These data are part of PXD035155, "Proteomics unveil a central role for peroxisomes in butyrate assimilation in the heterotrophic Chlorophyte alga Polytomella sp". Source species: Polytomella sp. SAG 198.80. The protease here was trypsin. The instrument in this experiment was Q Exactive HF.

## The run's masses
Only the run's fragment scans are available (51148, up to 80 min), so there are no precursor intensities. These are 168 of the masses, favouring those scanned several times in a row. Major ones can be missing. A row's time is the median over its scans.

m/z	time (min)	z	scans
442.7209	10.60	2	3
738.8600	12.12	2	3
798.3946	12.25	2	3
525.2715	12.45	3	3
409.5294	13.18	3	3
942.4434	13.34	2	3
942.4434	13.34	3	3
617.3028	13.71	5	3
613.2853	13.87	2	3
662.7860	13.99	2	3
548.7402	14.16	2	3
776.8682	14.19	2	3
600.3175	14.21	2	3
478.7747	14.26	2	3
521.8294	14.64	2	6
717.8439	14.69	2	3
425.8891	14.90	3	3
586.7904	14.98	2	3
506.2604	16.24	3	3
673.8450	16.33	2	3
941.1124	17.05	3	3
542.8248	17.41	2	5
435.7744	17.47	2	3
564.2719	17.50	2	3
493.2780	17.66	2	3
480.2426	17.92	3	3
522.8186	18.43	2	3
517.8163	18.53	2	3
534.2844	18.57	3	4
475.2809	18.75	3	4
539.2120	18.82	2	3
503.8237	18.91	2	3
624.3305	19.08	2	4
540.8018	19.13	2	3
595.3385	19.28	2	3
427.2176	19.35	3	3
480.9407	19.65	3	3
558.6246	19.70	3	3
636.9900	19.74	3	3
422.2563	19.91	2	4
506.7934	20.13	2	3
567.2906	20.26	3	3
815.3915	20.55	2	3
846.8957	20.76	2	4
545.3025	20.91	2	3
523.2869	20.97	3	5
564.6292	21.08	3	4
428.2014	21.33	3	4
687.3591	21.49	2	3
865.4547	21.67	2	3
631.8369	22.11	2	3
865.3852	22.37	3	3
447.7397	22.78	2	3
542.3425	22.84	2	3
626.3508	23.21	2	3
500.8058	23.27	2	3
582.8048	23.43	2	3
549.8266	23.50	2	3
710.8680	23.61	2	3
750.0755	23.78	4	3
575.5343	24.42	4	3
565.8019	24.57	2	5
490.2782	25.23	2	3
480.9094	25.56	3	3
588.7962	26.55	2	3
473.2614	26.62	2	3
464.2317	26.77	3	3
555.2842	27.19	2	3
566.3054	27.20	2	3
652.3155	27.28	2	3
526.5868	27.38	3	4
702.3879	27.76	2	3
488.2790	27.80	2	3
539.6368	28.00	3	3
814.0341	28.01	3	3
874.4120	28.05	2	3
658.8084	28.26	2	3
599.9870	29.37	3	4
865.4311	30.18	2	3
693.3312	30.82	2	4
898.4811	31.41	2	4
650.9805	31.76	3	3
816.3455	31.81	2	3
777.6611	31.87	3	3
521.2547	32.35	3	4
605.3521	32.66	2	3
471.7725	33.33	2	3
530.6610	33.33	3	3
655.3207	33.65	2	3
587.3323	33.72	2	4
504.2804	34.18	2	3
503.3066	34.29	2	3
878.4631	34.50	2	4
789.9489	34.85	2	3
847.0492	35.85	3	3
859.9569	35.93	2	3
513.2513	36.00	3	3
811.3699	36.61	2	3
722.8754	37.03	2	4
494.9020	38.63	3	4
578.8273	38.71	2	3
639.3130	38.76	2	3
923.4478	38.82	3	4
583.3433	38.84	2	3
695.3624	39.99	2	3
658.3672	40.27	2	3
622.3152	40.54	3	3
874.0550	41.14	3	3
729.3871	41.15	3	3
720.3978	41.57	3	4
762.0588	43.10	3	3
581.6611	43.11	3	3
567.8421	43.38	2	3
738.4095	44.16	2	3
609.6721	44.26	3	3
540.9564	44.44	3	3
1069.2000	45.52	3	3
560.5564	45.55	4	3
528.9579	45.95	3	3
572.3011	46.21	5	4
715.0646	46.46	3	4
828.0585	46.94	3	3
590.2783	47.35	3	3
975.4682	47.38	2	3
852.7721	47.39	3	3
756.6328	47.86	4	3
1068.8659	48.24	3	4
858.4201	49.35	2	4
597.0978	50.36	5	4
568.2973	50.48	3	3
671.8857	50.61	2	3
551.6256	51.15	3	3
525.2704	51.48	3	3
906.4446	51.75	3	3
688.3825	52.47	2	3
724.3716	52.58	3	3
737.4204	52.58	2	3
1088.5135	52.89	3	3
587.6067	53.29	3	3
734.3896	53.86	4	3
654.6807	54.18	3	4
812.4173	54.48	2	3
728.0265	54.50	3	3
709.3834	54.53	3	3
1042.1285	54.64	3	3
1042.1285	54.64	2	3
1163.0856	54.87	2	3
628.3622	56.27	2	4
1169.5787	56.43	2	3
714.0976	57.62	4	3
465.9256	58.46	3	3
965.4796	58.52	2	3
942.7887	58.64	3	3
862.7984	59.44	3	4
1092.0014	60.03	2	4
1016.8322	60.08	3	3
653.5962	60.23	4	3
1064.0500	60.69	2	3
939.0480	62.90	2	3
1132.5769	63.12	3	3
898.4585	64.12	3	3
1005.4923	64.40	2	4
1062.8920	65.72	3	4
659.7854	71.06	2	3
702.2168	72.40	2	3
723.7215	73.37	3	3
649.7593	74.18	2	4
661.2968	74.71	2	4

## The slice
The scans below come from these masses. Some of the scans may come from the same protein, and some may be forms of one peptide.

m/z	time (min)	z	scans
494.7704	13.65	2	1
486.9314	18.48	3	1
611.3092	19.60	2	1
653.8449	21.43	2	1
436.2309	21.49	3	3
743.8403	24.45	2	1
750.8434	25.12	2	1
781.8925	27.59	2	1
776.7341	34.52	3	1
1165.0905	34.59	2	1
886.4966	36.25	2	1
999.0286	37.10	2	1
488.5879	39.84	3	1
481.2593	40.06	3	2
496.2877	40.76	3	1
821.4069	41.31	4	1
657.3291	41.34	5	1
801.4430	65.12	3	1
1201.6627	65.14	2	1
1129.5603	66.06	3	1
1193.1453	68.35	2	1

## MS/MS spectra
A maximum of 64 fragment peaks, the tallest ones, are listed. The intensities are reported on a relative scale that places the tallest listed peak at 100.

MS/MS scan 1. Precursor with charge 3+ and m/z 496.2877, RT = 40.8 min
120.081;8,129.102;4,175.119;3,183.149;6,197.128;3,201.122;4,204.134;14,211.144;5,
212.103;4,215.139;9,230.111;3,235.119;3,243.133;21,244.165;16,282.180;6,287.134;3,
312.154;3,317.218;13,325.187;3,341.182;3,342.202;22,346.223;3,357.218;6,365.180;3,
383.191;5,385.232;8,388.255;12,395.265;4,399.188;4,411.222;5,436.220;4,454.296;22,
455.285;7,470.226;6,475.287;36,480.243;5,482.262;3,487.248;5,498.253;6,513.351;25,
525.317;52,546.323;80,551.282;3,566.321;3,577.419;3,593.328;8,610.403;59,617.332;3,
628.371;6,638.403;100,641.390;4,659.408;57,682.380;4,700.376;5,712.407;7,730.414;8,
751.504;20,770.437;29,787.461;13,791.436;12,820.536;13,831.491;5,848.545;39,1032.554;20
Potential peptides:
* LEVLSSAQLASALGK, probability 0.99
Explained peaks:
546.323,y6
659.408,y7
475.287,y5
770.437,y8-NH3
342.202,b3
243.133,b2
204.134,y2
317.218,y3
787.461,y8
388.255,y4
215.139,a2
385.232,y8-H2O²⁺
455.285,b4
201.122,internal LS
682.380,b7-H2O
129.102,y1-H2O
212.103,internal ASA-H2O
230.111,internal ASA
287.134,internal SAQ

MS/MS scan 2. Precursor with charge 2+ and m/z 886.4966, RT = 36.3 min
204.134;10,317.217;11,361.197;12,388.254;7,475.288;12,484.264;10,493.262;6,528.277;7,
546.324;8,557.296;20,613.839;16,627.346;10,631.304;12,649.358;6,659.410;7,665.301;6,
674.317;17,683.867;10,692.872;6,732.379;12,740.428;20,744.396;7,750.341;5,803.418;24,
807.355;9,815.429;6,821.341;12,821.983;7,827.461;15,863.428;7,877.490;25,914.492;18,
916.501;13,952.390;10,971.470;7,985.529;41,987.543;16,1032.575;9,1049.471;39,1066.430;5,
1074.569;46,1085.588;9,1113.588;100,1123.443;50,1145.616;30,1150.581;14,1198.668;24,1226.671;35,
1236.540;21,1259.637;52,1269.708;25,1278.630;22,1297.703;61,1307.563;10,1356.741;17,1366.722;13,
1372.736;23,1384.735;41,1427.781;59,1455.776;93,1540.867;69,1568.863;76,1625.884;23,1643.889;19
Relative to scan 1, this peptide measures about 285.14 Da heavier. The peaks in common include scan 1's y2, y3, y4, y5, y6 and y7. Shifted by that mass: scan 1's b2 to 528.277 (b4 here), b3 to 627.346 (b5 here), b4 to 740.428 (b6 here).
Potential peptides:
* ERLEVLSSAQLASALGK, probability 0.98
Explained peaks:
1113.588,b10
1455.776,b14
1568.863,b15
1540.867,a15
1297.703,b12
1427.781,a14
985.529,b9
1384.735,b13
1226.671,b11
877.490,precursor-H2O²⁺
1269.708,a12
1198.668,a11
1625.884,b16
557.296,b10²⁺
740.428,b6
914.492,b8
1356.741,y14-NH3
613.839,b11²⁺
827.461,b7
1366.722,b13-H2O
475.288,y5
317.217,y3
683.867,b13-H2O²⁺
484.264,b9-H2O²⁺
627.346,b5
204.134,y2
1085.588,a10
1032.575,y11
546.324,y6
659.410,y7
821.983,y16²⁺
528.277,b4
388.254,y4
649.358,b12²⁺
692.872,b13²⁺

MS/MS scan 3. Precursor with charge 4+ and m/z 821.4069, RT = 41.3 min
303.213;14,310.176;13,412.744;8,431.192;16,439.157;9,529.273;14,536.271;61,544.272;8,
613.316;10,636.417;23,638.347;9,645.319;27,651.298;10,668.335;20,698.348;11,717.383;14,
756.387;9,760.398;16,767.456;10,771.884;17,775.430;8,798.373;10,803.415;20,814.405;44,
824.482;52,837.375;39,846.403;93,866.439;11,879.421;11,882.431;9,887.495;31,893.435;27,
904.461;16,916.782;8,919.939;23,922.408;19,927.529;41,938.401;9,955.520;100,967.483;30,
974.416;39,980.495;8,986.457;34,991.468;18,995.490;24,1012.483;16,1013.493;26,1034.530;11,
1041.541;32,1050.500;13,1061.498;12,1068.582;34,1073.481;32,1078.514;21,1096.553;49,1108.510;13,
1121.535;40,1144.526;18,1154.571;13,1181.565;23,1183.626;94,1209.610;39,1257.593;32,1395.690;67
Potential peptides:
* VR(me)PIGVMGMLDQGEGDDKLIAVHADDPEYK, probability 0.80
Explained peaks:
955.520,b9
1183.626,b11
536.271,y4
824.482,b8
1096.553,b21-H2O²⁺
927.529,a9
837.375,y7
974.416,y8
986.457,y18²⁺
1257.593,y11
1073.481,y9
893.435,y16²⁺
1013.493,b19²⁺
636.417,b6
1144.526,y10
310.176,y2
1050.500,y19²⁺
767.456,b7
651.298,y5
439.157,internal HADD
412.744,b8²⁺

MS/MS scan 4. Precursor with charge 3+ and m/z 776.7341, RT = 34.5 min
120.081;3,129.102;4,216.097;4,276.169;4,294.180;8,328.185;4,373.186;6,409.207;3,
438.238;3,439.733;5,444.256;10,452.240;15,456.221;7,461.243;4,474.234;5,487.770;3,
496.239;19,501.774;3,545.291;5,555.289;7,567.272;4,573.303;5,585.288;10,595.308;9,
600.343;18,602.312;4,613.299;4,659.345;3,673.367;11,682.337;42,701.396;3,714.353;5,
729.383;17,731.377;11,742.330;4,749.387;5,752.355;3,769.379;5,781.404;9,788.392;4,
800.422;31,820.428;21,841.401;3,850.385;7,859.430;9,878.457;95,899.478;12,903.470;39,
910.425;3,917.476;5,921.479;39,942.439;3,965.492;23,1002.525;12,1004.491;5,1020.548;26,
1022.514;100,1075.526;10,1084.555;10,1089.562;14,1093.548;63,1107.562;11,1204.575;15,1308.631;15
Potential peptides:
* ATFKPQFTVSQAGSPVSVSDFK, probability 0.99
Explained peaks:
1022.514,y10
878.457,y8
1093.548,y11
682.337,y6
921.479,b8
903.470,b8-H2O
1020.548,b9
965.492,y9
820.428,b7
496.239,y4
1204.575,y12-NH3
452.240,b8-H2O²⁺
1308.631,y13
1089.562,b10-H2O
673.367,b6
585.288,internal PVSVSD
781.404,y7
595.308,y5
294.180,y2
373.186,internal PQF
439.733,y8²⁺
573.303,internal PQFTV
474.234,internal PQFT
545.291,b10-H2O²⁺
216.097,internal SQ
276.169,y2-H2O
129.102,y1-H2O
461.243,b8²⁺
501.774,b9-H2O²⁺
409.207,y3
120.081,imm. F

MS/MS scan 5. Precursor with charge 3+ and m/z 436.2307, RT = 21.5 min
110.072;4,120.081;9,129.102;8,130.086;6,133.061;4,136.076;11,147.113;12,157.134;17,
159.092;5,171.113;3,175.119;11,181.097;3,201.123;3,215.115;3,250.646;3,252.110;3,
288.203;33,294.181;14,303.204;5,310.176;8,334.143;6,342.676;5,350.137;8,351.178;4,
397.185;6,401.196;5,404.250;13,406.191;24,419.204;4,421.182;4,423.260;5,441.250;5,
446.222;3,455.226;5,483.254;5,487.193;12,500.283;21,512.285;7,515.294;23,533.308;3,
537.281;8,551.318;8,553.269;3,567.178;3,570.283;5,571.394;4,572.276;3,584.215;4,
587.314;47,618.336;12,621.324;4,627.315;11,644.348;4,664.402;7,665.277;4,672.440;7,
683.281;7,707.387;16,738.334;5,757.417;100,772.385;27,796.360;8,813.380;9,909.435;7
Potential peptides:
* AIVNHSFDLYK, probability 0.99
Explained peaks:
772.385,y6
157.134,a2
487.193,internal HSFD
618.336,y10²⁺
147.113,y1
136.076,imm. Y
120.081,imm. F
350.137,internal SFD
129.102,y1-H2O
310.176,y2
909.435,y7
130.086,y1-NH3
455.226,y7²⁺
423.260,y3
110.072,imm. H
351.178,internal VNH
572.276,b10-NH3²⁺
553.269,y9-NH3²⁺
446.222,y7-H2O²⁺

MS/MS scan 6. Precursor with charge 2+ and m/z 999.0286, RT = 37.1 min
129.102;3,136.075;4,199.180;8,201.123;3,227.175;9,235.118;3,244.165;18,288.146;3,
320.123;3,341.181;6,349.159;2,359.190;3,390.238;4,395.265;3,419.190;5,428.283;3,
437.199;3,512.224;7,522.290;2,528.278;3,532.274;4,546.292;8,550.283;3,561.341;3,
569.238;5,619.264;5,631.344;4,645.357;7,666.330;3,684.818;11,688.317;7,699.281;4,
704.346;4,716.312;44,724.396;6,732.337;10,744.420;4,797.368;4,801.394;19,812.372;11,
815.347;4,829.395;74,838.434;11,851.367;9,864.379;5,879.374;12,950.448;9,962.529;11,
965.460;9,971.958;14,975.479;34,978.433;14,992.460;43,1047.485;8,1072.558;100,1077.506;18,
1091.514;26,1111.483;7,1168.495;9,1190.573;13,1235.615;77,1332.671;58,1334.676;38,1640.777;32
Potential peptides:
* ILYSSVVYPHNYGFIPK, probability 0.99
Explained peaks:
1072.558,y9
1235.615,y10
716.312,internal PHNYGF
1334.676,y11
244.165,y2
838.434,y7
227.175,b2
546.292,b5-H2O
199.180,a2
645.357,b6-H2O
512.224,internal YPHN
724.396,y6
136.075,imm. Y
390.238,b3
744.420,b7-H2O
437.199,internal YSSV
129.102,y1-H2O
528.278,y9-NH3²⁺
561.341,y5
349.159,internal PHN

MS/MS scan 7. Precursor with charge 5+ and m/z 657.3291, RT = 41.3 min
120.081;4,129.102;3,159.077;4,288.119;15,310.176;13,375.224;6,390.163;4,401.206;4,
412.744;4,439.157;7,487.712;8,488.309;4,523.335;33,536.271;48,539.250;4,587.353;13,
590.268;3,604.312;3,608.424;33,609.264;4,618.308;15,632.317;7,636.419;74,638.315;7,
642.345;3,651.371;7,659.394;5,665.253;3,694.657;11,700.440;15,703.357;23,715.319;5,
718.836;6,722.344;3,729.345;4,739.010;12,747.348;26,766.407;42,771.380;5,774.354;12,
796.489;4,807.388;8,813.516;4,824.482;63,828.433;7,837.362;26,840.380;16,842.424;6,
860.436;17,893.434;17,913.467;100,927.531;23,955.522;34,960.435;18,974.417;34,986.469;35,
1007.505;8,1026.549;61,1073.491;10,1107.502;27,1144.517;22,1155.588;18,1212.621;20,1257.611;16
Potential peptides:
* VR(me)PIGVMGMLDQGEGDDKLIAVHADDPEYK, probability 0.30
Explained peaks:
636.419,b6
824.482,b8
536.271,y4
986.469,y18²⁺
955.522,b9
974.417,y8
608.424,a6
837.362,y7
927.531,a9
1144.517,y10
893.434,y16²⁺
1257.611,y11
310.176,y2
739.010,y20³⁺
1073.491,y9
487.712,y8²⁺
439.157,internal HADD
638.315,b18³⁺
375.224,b7-H2O²⁺
390.163,internal PEY
796.489,a8
412.744,b8²⁺
129.102,y1-H2O

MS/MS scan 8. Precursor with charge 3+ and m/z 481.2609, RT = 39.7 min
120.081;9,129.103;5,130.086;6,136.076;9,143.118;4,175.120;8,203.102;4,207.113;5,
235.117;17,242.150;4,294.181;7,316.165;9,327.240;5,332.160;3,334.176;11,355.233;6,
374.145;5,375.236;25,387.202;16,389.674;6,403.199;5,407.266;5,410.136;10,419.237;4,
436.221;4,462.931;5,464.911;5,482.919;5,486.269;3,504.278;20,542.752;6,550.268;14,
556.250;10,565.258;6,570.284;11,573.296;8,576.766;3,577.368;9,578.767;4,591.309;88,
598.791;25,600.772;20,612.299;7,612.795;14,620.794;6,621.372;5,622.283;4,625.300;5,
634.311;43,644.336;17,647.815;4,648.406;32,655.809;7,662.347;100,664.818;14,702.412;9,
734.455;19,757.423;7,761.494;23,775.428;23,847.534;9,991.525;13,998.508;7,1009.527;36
Potential peptides:
* VAYVSFLASETVR, probability 0.99
Explained peaks:
662.347,y6
591.309,y5
1009.527,y9
375.236,y3
775.428,y7
504.278,y4
644.336,y6-H2O
991.525,y9-H2O
334.176,b3
120.081,imm. F
316.165,b3-H2O
136.076,imm. Y
175.120,y1
573.296,y5-H2O
757.423,y7-H2O
143.118,a2
486.269,y4-H2O

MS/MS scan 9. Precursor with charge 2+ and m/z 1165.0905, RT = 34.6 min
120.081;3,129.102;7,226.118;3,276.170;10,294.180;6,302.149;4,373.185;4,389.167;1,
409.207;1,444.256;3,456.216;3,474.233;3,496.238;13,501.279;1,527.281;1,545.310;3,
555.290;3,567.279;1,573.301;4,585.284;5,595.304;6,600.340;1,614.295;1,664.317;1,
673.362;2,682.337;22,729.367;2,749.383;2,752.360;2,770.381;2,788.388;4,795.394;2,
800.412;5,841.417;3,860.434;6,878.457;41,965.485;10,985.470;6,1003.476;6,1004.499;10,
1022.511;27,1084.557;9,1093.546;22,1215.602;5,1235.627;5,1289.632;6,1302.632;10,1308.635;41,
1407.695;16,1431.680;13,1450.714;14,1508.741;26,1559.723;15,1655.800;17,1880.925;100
Potential peptides:
* ATFKPQFTVSQAGSPVSVSDFK as its M+1 isotope, probability 0.99
Explained peaks:
1880.925,y18
878.457,y8
1308.635,y13
1022.511,y10
1508.741,y15
1093.546,y11
682.337,y6
1655.800,y16
1407.695,y14
1450.714,b14
496.238,y4
276.170,y2-H2O
1004.499,y10-H2O
965.485,y9
129.102,y1-H2O
294.180,y2
1289.632,b12-NH3
595.304,y5
860.434,y8-H2O
1235.627,b11
585.284,internal PVSVSD
302.149,b3-H2O
373.185,internal PQF
573.301,internal PQFTV
474.233,internal PQFT
226.118,internal PQ
545.310,b5
120.081,imm. F
673.362,b6
664.317,y6-H2O
409.207,y3
501.279,internal FKPQ
389.167,internal SVSD

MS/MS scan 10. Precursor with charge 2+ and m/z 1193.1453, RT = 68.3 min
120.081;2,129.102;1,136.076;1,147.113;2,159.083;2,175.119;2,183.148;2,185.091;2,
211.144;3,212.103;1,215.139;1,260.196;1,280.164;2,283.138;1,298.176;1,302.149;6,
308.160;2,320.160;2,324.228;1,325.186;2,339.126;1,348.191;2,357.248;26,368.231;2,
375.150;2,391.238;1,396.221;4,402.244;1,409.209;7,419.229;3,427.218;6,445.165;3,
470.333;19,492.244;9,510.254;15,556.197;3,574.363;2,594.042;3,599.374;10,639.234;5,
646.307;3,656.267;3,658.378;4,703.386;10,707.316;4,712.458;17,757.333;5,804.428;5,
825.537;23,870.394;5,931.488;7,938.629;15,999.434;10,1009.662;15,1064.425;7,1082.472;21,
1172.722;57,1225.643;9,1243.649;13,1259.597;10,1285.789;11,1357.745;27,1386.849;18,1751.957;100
Potential peptides:
* (pyro)-QTLTTGDGNQTIYALLLELPLK, probability 0.99
Explained peaks:
1172.722,y10
357.248,y3
825.537,y7
1082.472,b11-H2O
470.333,y4
1386.849,y12
712.458,y6
1009.662,y9
510.254,b5-H2O
938.629,y8
999.434,b10
599.374,y5
409.209,b4-H2O
427.218,b4
757.333,b8
211.144,internal LP
348.191,internal IYA
308.160,b3-H2O
185.091,a2
183.148,internal LP-CO
375.150,internal TTGD
147.113,y1
298.176,a3
129.102,y1-H2O
260.196,y2
324.228,internal LPL
215.139,internal TL
136.076,imm. Y

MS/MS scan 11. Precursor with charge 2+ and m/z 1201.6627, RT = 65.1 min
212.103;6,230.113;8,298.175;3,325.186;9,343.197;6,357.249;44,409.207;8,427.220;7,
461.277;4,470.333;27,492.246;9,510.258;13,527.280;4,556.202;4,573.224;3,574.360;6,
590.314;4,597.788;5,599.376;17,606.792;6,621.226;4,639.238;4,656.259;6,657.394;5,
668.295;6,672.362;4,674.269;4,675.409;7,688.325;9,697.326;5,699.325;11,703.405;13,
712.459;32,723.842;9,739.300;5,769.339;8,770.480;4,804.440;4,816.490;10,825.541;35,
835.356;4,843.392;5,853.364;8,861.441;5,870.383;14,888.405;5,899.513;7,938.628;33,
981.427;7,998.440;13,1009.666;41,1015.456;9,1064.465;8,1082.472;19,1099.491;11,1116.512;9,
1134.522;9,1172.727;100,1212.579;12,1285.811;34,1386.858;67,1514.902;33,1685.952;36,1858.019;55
Relative to scan 10, the neutral mass is about 17.03 Da heavier. Shared peaks include scan 10's y4, y5, y6, y7, y8, y9, y10 and y12.
Potential peptides:
* QTLTTGDGNQTIYALLLELPLK, probability 0.99
Explained peaks:
1172.727,y10
1386.858,y12
1858.019,y17
357.249,y3
1009.666,y9
825.541,y7
1285.811,y11
938.628,y8
712.459,y6
470.333,y4
599.376,y5
1212.579,b12-H2O
699.325,b7-H2O
1099.491,b11-H2O
325.186,b3-H2O
230.113,b2
427.220,b4-NH3
343.197,b3
212.103,b2-H2O
888.405,b9
461.277,internal IYAL
527.280,b5-H2O

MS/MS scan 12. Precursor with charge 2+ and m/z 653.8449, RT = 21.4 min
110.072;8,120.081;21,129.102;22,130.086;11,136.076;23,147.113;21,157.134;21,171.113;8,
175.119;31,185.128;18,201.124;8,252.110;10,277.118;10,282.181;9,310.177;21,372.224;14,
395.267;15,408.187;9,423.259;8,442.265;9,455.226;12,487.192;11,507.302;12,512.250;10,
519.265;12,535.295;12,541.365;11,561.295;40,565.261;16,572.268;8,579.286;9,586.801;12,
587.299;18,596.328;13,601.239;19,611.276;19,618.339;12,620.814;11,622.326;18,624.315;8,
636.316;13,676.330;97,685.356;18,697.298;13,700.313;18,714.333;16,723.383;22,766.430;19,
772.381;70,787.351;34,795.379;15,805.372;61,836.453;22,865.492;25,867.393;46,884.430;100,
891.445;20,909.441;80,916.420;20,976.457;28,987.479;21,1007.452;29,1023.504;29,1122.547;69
The same neutral mass as scan 5, in a different charge state and at about the same time. The peaks in common include that scan's y1, y2, y3, y6, y7 and y7²⁺.
Potential peptides:
* AIVNHSFDLYK, probability 0.99
Explained peaks:
884.430,b8
909.441,y7
772.381,y6
1122.547,y9
867.393,b8-NH3
1023.504,y8
136.076,imm. Y
129.102,y1-H2O
147.113,y1
120.081,imm. F
157.134,a2
310.177,y2
891.445,y7-H2O
185.128,b2
622.326,b6
685.356,y5
455.226,y7²⁺
535.295,b5
507.302,a5
487.192,internal HSFD
130.086,y1-NH3
512.250,y8²⁺
252.110,internal NH
110.072,imm. H
423.259,y3
572.268,b10-NH3²⁺

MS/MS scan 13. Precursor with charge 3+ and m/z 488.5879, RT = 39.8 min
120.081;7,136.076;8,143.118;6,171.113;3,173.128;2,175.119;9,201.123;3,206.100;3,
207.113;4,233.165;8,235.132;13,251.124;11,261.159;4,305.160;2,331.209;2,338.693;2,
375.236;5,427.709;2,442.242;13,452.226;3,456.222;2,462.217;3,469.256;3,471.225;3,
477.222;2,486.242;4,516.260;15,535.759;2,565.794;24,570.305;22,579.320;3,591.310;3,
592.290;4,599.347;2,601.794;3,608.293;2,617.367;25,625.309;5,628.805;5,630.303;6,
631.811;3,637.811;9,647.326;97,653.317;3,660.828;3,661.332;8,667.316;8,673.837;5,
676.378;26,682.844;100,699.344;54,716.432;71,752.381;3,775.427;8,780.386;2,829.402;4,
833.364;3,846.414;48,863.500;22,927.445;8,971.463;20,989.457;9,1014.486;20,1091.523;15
Potential peptides: unknown

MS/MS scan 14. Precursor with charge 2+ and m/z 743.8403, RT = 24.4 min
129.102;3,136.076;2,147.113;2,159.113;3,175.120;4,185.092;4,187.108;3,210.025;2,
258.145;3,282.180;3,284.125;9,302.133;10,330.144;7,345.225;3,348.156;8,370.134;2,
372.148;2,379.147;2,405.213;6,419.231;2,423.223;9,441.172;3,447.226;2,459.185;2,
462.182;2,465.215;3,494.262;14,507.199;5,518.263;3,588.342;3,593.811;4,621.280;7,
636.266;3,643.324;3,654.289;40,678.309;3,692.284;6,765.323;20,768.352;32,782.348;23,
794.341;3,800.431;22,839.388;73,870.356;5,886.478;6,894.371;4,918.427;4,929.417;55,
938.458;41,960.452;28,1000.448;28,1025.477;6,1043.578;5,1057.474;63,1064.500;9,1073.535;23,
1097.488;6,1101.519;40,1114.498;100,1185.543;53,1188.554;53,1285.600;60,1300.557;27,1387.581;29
Potential peptides:
* VSDAGGAFQC(cam)AFEK, probability 0.90
Explained peaks:
1114.498,y10
1057.474,y9
929.417,y7
1185.543,y11
654.289,y5
1387.581,y13
1000.448,y8
1300.557,y12
782.348,y6
765.323,y6-NH3
494.262,y4
302.133,b3
284.125,b3-H2O
423.223,y3
348.156,internal AFE
330.144,internal AFE-H2O
405.213,y3-H2O
507.199,internal AFQC(cam)
465.215,y7²⁺
159.113,a2
258.145,y2-H2O
129.102,y1-H2O
187.108,b2
147.113,y1

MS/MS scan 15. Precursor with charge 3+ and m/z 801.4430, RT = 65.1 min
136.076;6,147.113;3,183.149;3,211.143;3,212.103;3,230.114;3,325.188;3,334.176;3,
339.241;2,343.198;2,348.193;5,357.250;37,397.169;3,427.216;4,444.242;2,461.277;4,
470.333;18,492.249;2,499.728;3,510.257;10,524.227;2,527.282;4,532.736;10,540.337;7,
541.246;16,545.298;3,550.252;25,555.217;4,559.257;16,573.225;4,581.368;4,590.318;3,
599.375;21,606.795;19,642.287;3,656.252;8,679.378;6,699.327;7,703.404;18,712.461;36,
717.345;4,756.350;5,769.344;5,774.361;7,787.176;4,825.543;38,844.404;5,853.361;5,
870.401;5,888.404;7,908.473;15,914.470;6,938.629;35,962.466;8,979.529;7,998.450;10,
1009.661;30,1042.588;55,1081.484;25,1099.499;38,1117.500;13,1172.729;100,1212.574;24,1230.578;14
Same neutral mass as scan 11, at another charge and at about the same time. Recurring here: scan 11's y3, y4, y5, y6, y7, y8, y9 and y10.
Potential peptides:
* QTLTTGDGNQTIYALLLELPLK, probability 0.99
Explained peaks:
1172.729,y10
1099.499,b11-H2O
825.543,y7
357.250,y3
712.461,y6
938.629,y8
1009.661,y9
1212.574,b12-H2O
599.375,y5
470.333,y4
1117.500,b11
998.450,b10-H2O
699.327,b7-H2O
774.361,b8
888.404,b9
136.076,imm. Y
870.401,b9-H2O
348.193,internal IYA
756.350,b8-H2O
717.345,b7
461.277,internal IYAL
527.282,b5-H2O
427.216,b4-NH3
581.368,y5-H2O
211.143,internal LP
545.298,b5
183.149,internal LP-CO
230.114,b2
325.188,b3-H2O
212.103,b2-H2O
147.113,y1
444.242,b4
343.198,b3
339.241,y3-H2O

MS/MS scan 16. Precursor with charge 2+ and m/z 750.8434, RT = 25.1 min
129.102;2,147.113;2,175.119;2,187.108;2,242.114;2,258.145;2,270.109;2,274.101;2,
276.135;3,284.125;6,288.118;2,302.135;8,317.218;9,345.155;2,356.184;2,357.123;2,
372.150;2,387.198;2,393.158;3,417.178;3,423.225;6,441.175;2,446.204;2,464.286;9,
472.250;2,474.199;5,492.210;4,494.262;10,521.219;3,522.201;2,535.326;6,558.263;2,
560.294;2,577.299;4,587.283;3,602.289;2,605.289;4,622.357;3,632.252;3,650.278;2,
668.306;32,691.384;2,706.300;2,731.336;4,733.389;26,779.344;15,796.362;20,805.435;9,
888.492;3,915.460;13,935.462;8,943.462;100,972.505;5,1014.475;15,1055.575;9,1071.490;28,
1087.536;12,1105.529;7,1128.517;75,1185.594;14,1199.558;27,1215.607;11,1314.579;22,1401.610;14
Compared with scan 14, the neutral mass is about 14.01 Da heavier. Shared peaks include that scan's b2, b3, y1, y3 and y4. Shifted by that mass: that scan's y5 to 668.306, y6 to 796.362, y8 to 1014.475, y9 to 1071.490, y10 to 1128.517.
Potential peptides:
* VSDAGGAFQC(pam)AFEK, probability 0.90
Explained peaks:
1128.517,y10
668.306,y5
1071.490,y9
1199.558,y11
1314.579,y12
796.362,y6
779.344,y6-NH3
1014.475,y8
1401.610,y13
494.262,y4
302.135,b3
284.125,b3-H2O
423.225,y3
521.219,internal AFQC(pam)
393.158,internal C(pam)AF
276.135,internal FQ
258.145,y2-H2O
147.113,y1
274.101,internal SDA
129.102,y1-H2O
187.108,b2
522.201,internal C(pam)AFE

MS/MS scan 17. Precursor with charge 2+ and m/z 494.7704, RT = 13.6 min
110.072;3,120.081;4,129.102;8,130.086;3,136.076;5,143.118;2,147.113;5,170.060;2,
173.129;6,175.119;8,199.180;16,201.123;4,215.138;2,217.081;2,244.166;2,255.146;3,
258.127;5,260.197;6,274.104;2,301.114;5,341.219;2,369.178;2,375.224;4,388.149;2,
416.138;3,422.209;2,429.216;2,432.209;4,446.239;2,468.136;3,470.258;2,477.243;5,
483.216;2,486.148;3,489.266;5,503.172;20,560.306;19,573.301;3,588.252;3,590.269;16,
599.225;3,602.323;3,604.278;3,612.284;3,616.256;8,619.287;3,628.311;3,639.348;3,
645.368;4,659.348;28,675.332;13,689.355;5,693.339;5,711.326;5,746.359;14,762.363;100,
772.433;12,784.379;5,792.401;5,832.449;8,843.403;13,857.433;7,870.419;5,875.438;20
Potential peptides:
* LLSDANDIK, probability 0.99
Explained peaks:
762.363,y7
875.438,y8
560.306,y5
199.180,a2
675.332,y6
129.102,y1-H2O
857.433,y8-H2O
260.197,y2
173.129,internal LS-CO
147.113,y1
301.114,internal DAN
489.266,y4
711.326,b7-H2O
375.224,y3
201.123,internal LS
130.086,y1-NH3
416.138,internal DAND
274.104,internal SDA
388.149,internal SDAN

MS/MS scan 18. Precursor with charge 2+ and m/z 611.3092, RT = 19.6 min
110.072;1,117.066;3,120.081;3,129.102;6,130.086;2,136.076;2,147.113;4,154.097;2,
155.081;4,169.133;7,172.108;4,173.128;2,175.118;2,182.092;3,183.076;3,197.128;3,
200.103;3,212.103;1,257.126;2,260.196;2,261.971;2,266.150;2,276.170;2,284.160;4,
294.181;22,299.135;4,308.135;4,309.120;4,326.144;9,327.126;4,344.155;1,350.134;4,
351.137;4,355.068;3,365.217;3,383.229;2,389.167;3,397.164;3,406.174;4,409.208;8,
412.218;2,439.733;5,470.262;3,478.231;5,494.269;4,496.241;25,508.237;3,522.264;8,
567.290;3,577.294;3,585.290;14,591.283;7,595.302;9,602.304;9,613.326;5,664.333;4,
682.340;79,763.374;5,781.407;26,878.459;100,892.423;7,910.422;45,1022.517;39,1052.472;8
Compared with scan 4, the neutral mass is about 1106.58 Da lighter. The peaks in common include scan 4's y3, y4, y5, y6, y7, y8, y8²⁺ and y10.
Potential peptides:
* QAGSPVSVSDFK, probability 0.99
Explained peaks:
878.459,y8
682.340,y6
910.422,b10-H2O
1022.517,y10
781.407,y7
496.241,y4
294.181,y2
585.290,internal PVSVSD
595.302,y5
602.304,precursor-H2O²⁺
326.144,b4-H2O
409.208,y3
522.264,b6-H2O
169.133,internal PV-CO
129.102,y1-H2O
478.231,y4-H2O
439.733,y8²⁺
147.113,y1
327.126,b4-NH3
664.333,y6-H2O
172.108,a2
284.160,internal SPV
350.134,internal SDF
577.294,y5-H2O
120.081,imm. F
389.167,internal SVSD
200.103,b2
183.076,b2-NH3
182.092,b2-H2O
197.128,internal PV
470.262,internal PVSVS
257.126,b3
383.229,internal PVSV
130.086,y1-NH3
276.170,y2-H2O
266.150,internal SPV-H2O
344.155,b4

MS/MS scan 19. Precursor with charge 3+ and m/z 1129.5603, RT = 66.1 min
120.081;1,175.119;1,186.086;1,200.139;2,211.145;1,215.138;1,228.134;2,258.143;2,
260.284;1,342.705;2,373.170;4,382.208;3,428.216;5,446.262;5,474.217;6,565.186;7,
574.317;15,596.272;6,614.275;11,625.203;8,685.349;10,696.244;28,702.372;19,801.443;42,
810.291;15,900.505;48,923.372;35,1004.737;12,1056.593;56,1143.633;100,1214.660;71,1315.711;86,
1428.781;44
Potential peptides:
* TSGLDC(triox)ANISFTTTEINAALTASGVVVQQGLEK, probability 0.40
Explained peaks:
1143.633,y11
1315.711,y13
1214.660,y12
1056.593,y10
900.505,y8
1428.781,y14
801.443,y7
923.372,b9
696.244,b7
702.372,y6
810.291,b8
574.317,y5
685.349,y6-NH3
625.203,b6
474.217,b5
446.262,y4
373.170,internal SGLD
258.143,y2-H2O
228.134,internal NI
200.139,internal NI-CO
120.081,imm. F
186.086,internal AN
215.138,internal LT

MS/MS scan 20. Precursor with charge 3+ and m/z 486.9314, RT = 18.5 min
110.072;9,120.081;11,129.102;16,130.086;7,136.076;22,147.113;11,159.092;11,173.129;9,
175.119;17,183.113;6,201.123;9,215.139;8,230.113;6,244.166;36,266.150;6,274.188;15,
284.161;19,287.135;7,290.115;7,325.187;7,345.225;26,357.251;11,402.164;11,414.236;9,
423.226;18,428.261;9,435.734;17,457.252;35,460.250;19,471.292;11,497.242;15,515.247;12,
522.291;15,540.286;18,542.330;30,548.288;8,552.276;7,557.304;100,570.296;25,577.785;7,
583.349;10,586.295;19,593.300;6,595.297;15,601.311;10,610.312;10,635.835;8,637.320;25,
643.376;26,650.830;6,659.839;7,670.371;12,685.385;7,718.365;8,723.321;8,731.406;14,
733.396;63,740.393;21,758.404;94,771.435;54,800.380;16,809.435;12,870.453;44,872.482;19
Potential peptides:
* LTQASSIDTANLPK, probability 0.99
Explained peaks:
758.404,y7
244.166,y2
542.330,y5
643.376,y6
740.393,y7-H2O
129.102,y1-H2O
471.292,y4
147.113,y1
357.251,y3
402.164,internal DTAN
414.236,b4
215.139,b2
287.135,internal QAS
325.187,b3-H2O
130.086,y1-NH3

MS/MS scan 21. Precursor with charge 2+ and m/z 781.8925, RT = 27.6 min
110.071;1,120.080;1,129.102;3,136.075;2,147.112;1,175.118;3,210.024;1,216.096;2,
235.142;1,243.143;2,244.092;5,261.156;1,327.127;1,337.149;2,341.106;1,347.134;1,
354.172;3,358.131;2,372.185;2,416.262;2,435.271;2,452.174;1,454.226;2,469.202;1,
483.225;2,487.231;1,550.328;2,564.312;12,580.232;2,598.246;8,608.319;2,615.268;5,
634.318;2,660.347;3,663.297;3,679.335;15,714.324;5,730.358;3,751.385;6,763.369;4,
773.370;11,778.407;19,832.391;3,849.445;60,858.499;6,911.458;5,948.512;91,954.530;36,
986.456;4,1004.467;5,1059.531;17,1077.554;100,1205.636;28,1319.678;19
Potential peptides:
* NENKEVAVDELFR, probability 0.99
Explained peaks:
1077.554,y9
948.512,y8
849.445,y7
1205.636,y10
778.407,y6
1319.678,y11
1059.531,y9-H2O
679.335,y5
564.312,y4
773.370,precursor-NH3²⁺
598.246,b5-NH3
244.092,b2
615.268,b5
660.347,y11²⁺
175.118,y1
216.096,a2
372.185,internal ENK
358.131,b3
435.271,y3
243.143,internal NK
469.202,b4-NH3
261.156,internal LF
341.106,b3-NH3
120.080,imm. F

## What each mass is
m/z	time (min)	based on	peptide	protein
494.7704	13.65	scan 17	LLSDANDIK	Coiled-coil domain-containing protein 47 (A0A7S0VAS8)
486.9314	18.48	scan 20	LTQASSIDTANLPK	Alpha-glucan water dikinase-like N-terminal Ig-like domain-containing protein (A0A7S0V7M8)
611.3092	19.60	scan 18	QAGSPVSVSDFK	Alpha-glucan water dikinase-like N-terminal Ig-like domain-containing protein (A0A7S0V7M8)
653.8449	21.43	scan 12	AIVNHSFDLYK	inorganic diphosphatase (A0A7S0YRN4)
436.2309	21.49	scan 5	AIVNHSFDLYK	inorganic diphosphatase (A0A7S0YRN4)
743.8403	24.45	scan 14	VSDAGGAFQC(cam)AFEK	Alpha-glucan water dikinase-like N-terminal Ig-like domain-containing protein (A0A7S0V7M8)
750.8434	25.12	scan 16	VSDAGGAFQC(pam)AFEK	Alpha-glucan water dikinase-like N-terminal Ig-like domain-containing protein (A0A7S0V7M8)
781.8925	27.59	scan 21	NENKEVAVDELFR	inorganic diphosphatase (A0A7S0YRN4)
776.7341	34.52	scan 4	ATFKPQFTVSQAGSPVSVSDFK	Alpha-glucan water dikinase-like N-terminal Ig-like domain-containing protein (A0A7S0V7M8)
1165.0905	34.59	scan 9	ATFKPQFTVSQAGSPVSVSDFK as its M+1 isotope	Alpha-glucan water dikinase-like N-terminal Ig-like domain-containing protein (A0A7S0V7M8)
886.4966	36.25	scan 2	ERLEVLSSAQLASALGK	Alpha-glucan water dikinase-like N-terminal Ig-like domain-containing protein (A0A7S0V7M8)
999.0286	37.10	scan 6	ILYSSVVYPHNYGFIPK	inorganic diphosphatase (A0A7S0YRN4)
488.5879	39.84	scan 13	not assigned	-
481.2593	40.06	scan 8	VAYVSFLASETVR	Alpha-glucan water dikinase-like N-terminal Ig-like domain-containing protein (A0A7S0V7M8)
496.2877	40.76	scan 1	LEVLSSAQLASALGK	Alpha-glucan water dikinase-like N-terminal Ig-like domain-containing protein (A0A7S0V7M8)
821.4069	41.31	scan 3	VR(me)PIGVMGMLDQGEGDDKLIAVHADDPEYK (uncertain)	inorganic diphosphatase (A0A7S0YRN4), if the peptide is right
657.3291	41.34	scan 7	VR(me)PIGVMGMLDQGEGDDKLIAVHADDPEYK (only a guess)	inorganic diphosphatase (A0A7S0YRN4), if the peptide is right
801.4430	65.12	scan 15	QTLTTGDGNQTIYALLLELPLK	Alpha-glucan water dikinase-like N-terminal Ig-like domain-containing protein (A0A7S0V7M8)
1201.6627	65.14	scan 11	QTLTTGDGNQTIYALLLELPLK	Alpha-glucan water dikinase-like N-terminal Ig-like domain-containing protein (A0A7S0V7M8)
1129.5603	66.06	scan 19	TSGLDC(triox)ANISFTTTEINAALTASGVVVQQGLEK (only a guess)	Alpha-glucan water dikinase-like N-terminal Ig-like domain-containing protein (A0A7S0V7M8), if the peptide is right
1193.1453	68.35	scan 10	(pyro)-QTLTTGDGNQTIYALLLELPLK	Alpha-glucan water dikinase-like N-terminal Ig-like domain-containing protein (A0A7S0V7M8)

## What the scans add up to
- Scans 1, 2, 4, 8, 9, 10, 11, 14, 15, 16, 18 and 20: 8 peptides of Alpha-glucan water dikinase-like N-terminal Ig-like domain-containing protein (PPAR00522_LOCUS14156, A0A7S0V7M8, Polytomella parva). These scans cover residues 78-113, 117-133, 167-179 and 217-252 of its 296 residues. Scan 19 may belong here too.
- Scans 5, 6, 12 and 21: 3 peptides of inorganic diphosphatase (PPAR00522_LOCUS17144, A0A7S0YRN4, Polytomella parva). These scans cover residues 52-68, 150-162 and 169-179 of its 193 residues. Scans 3 and 7 may belong here too.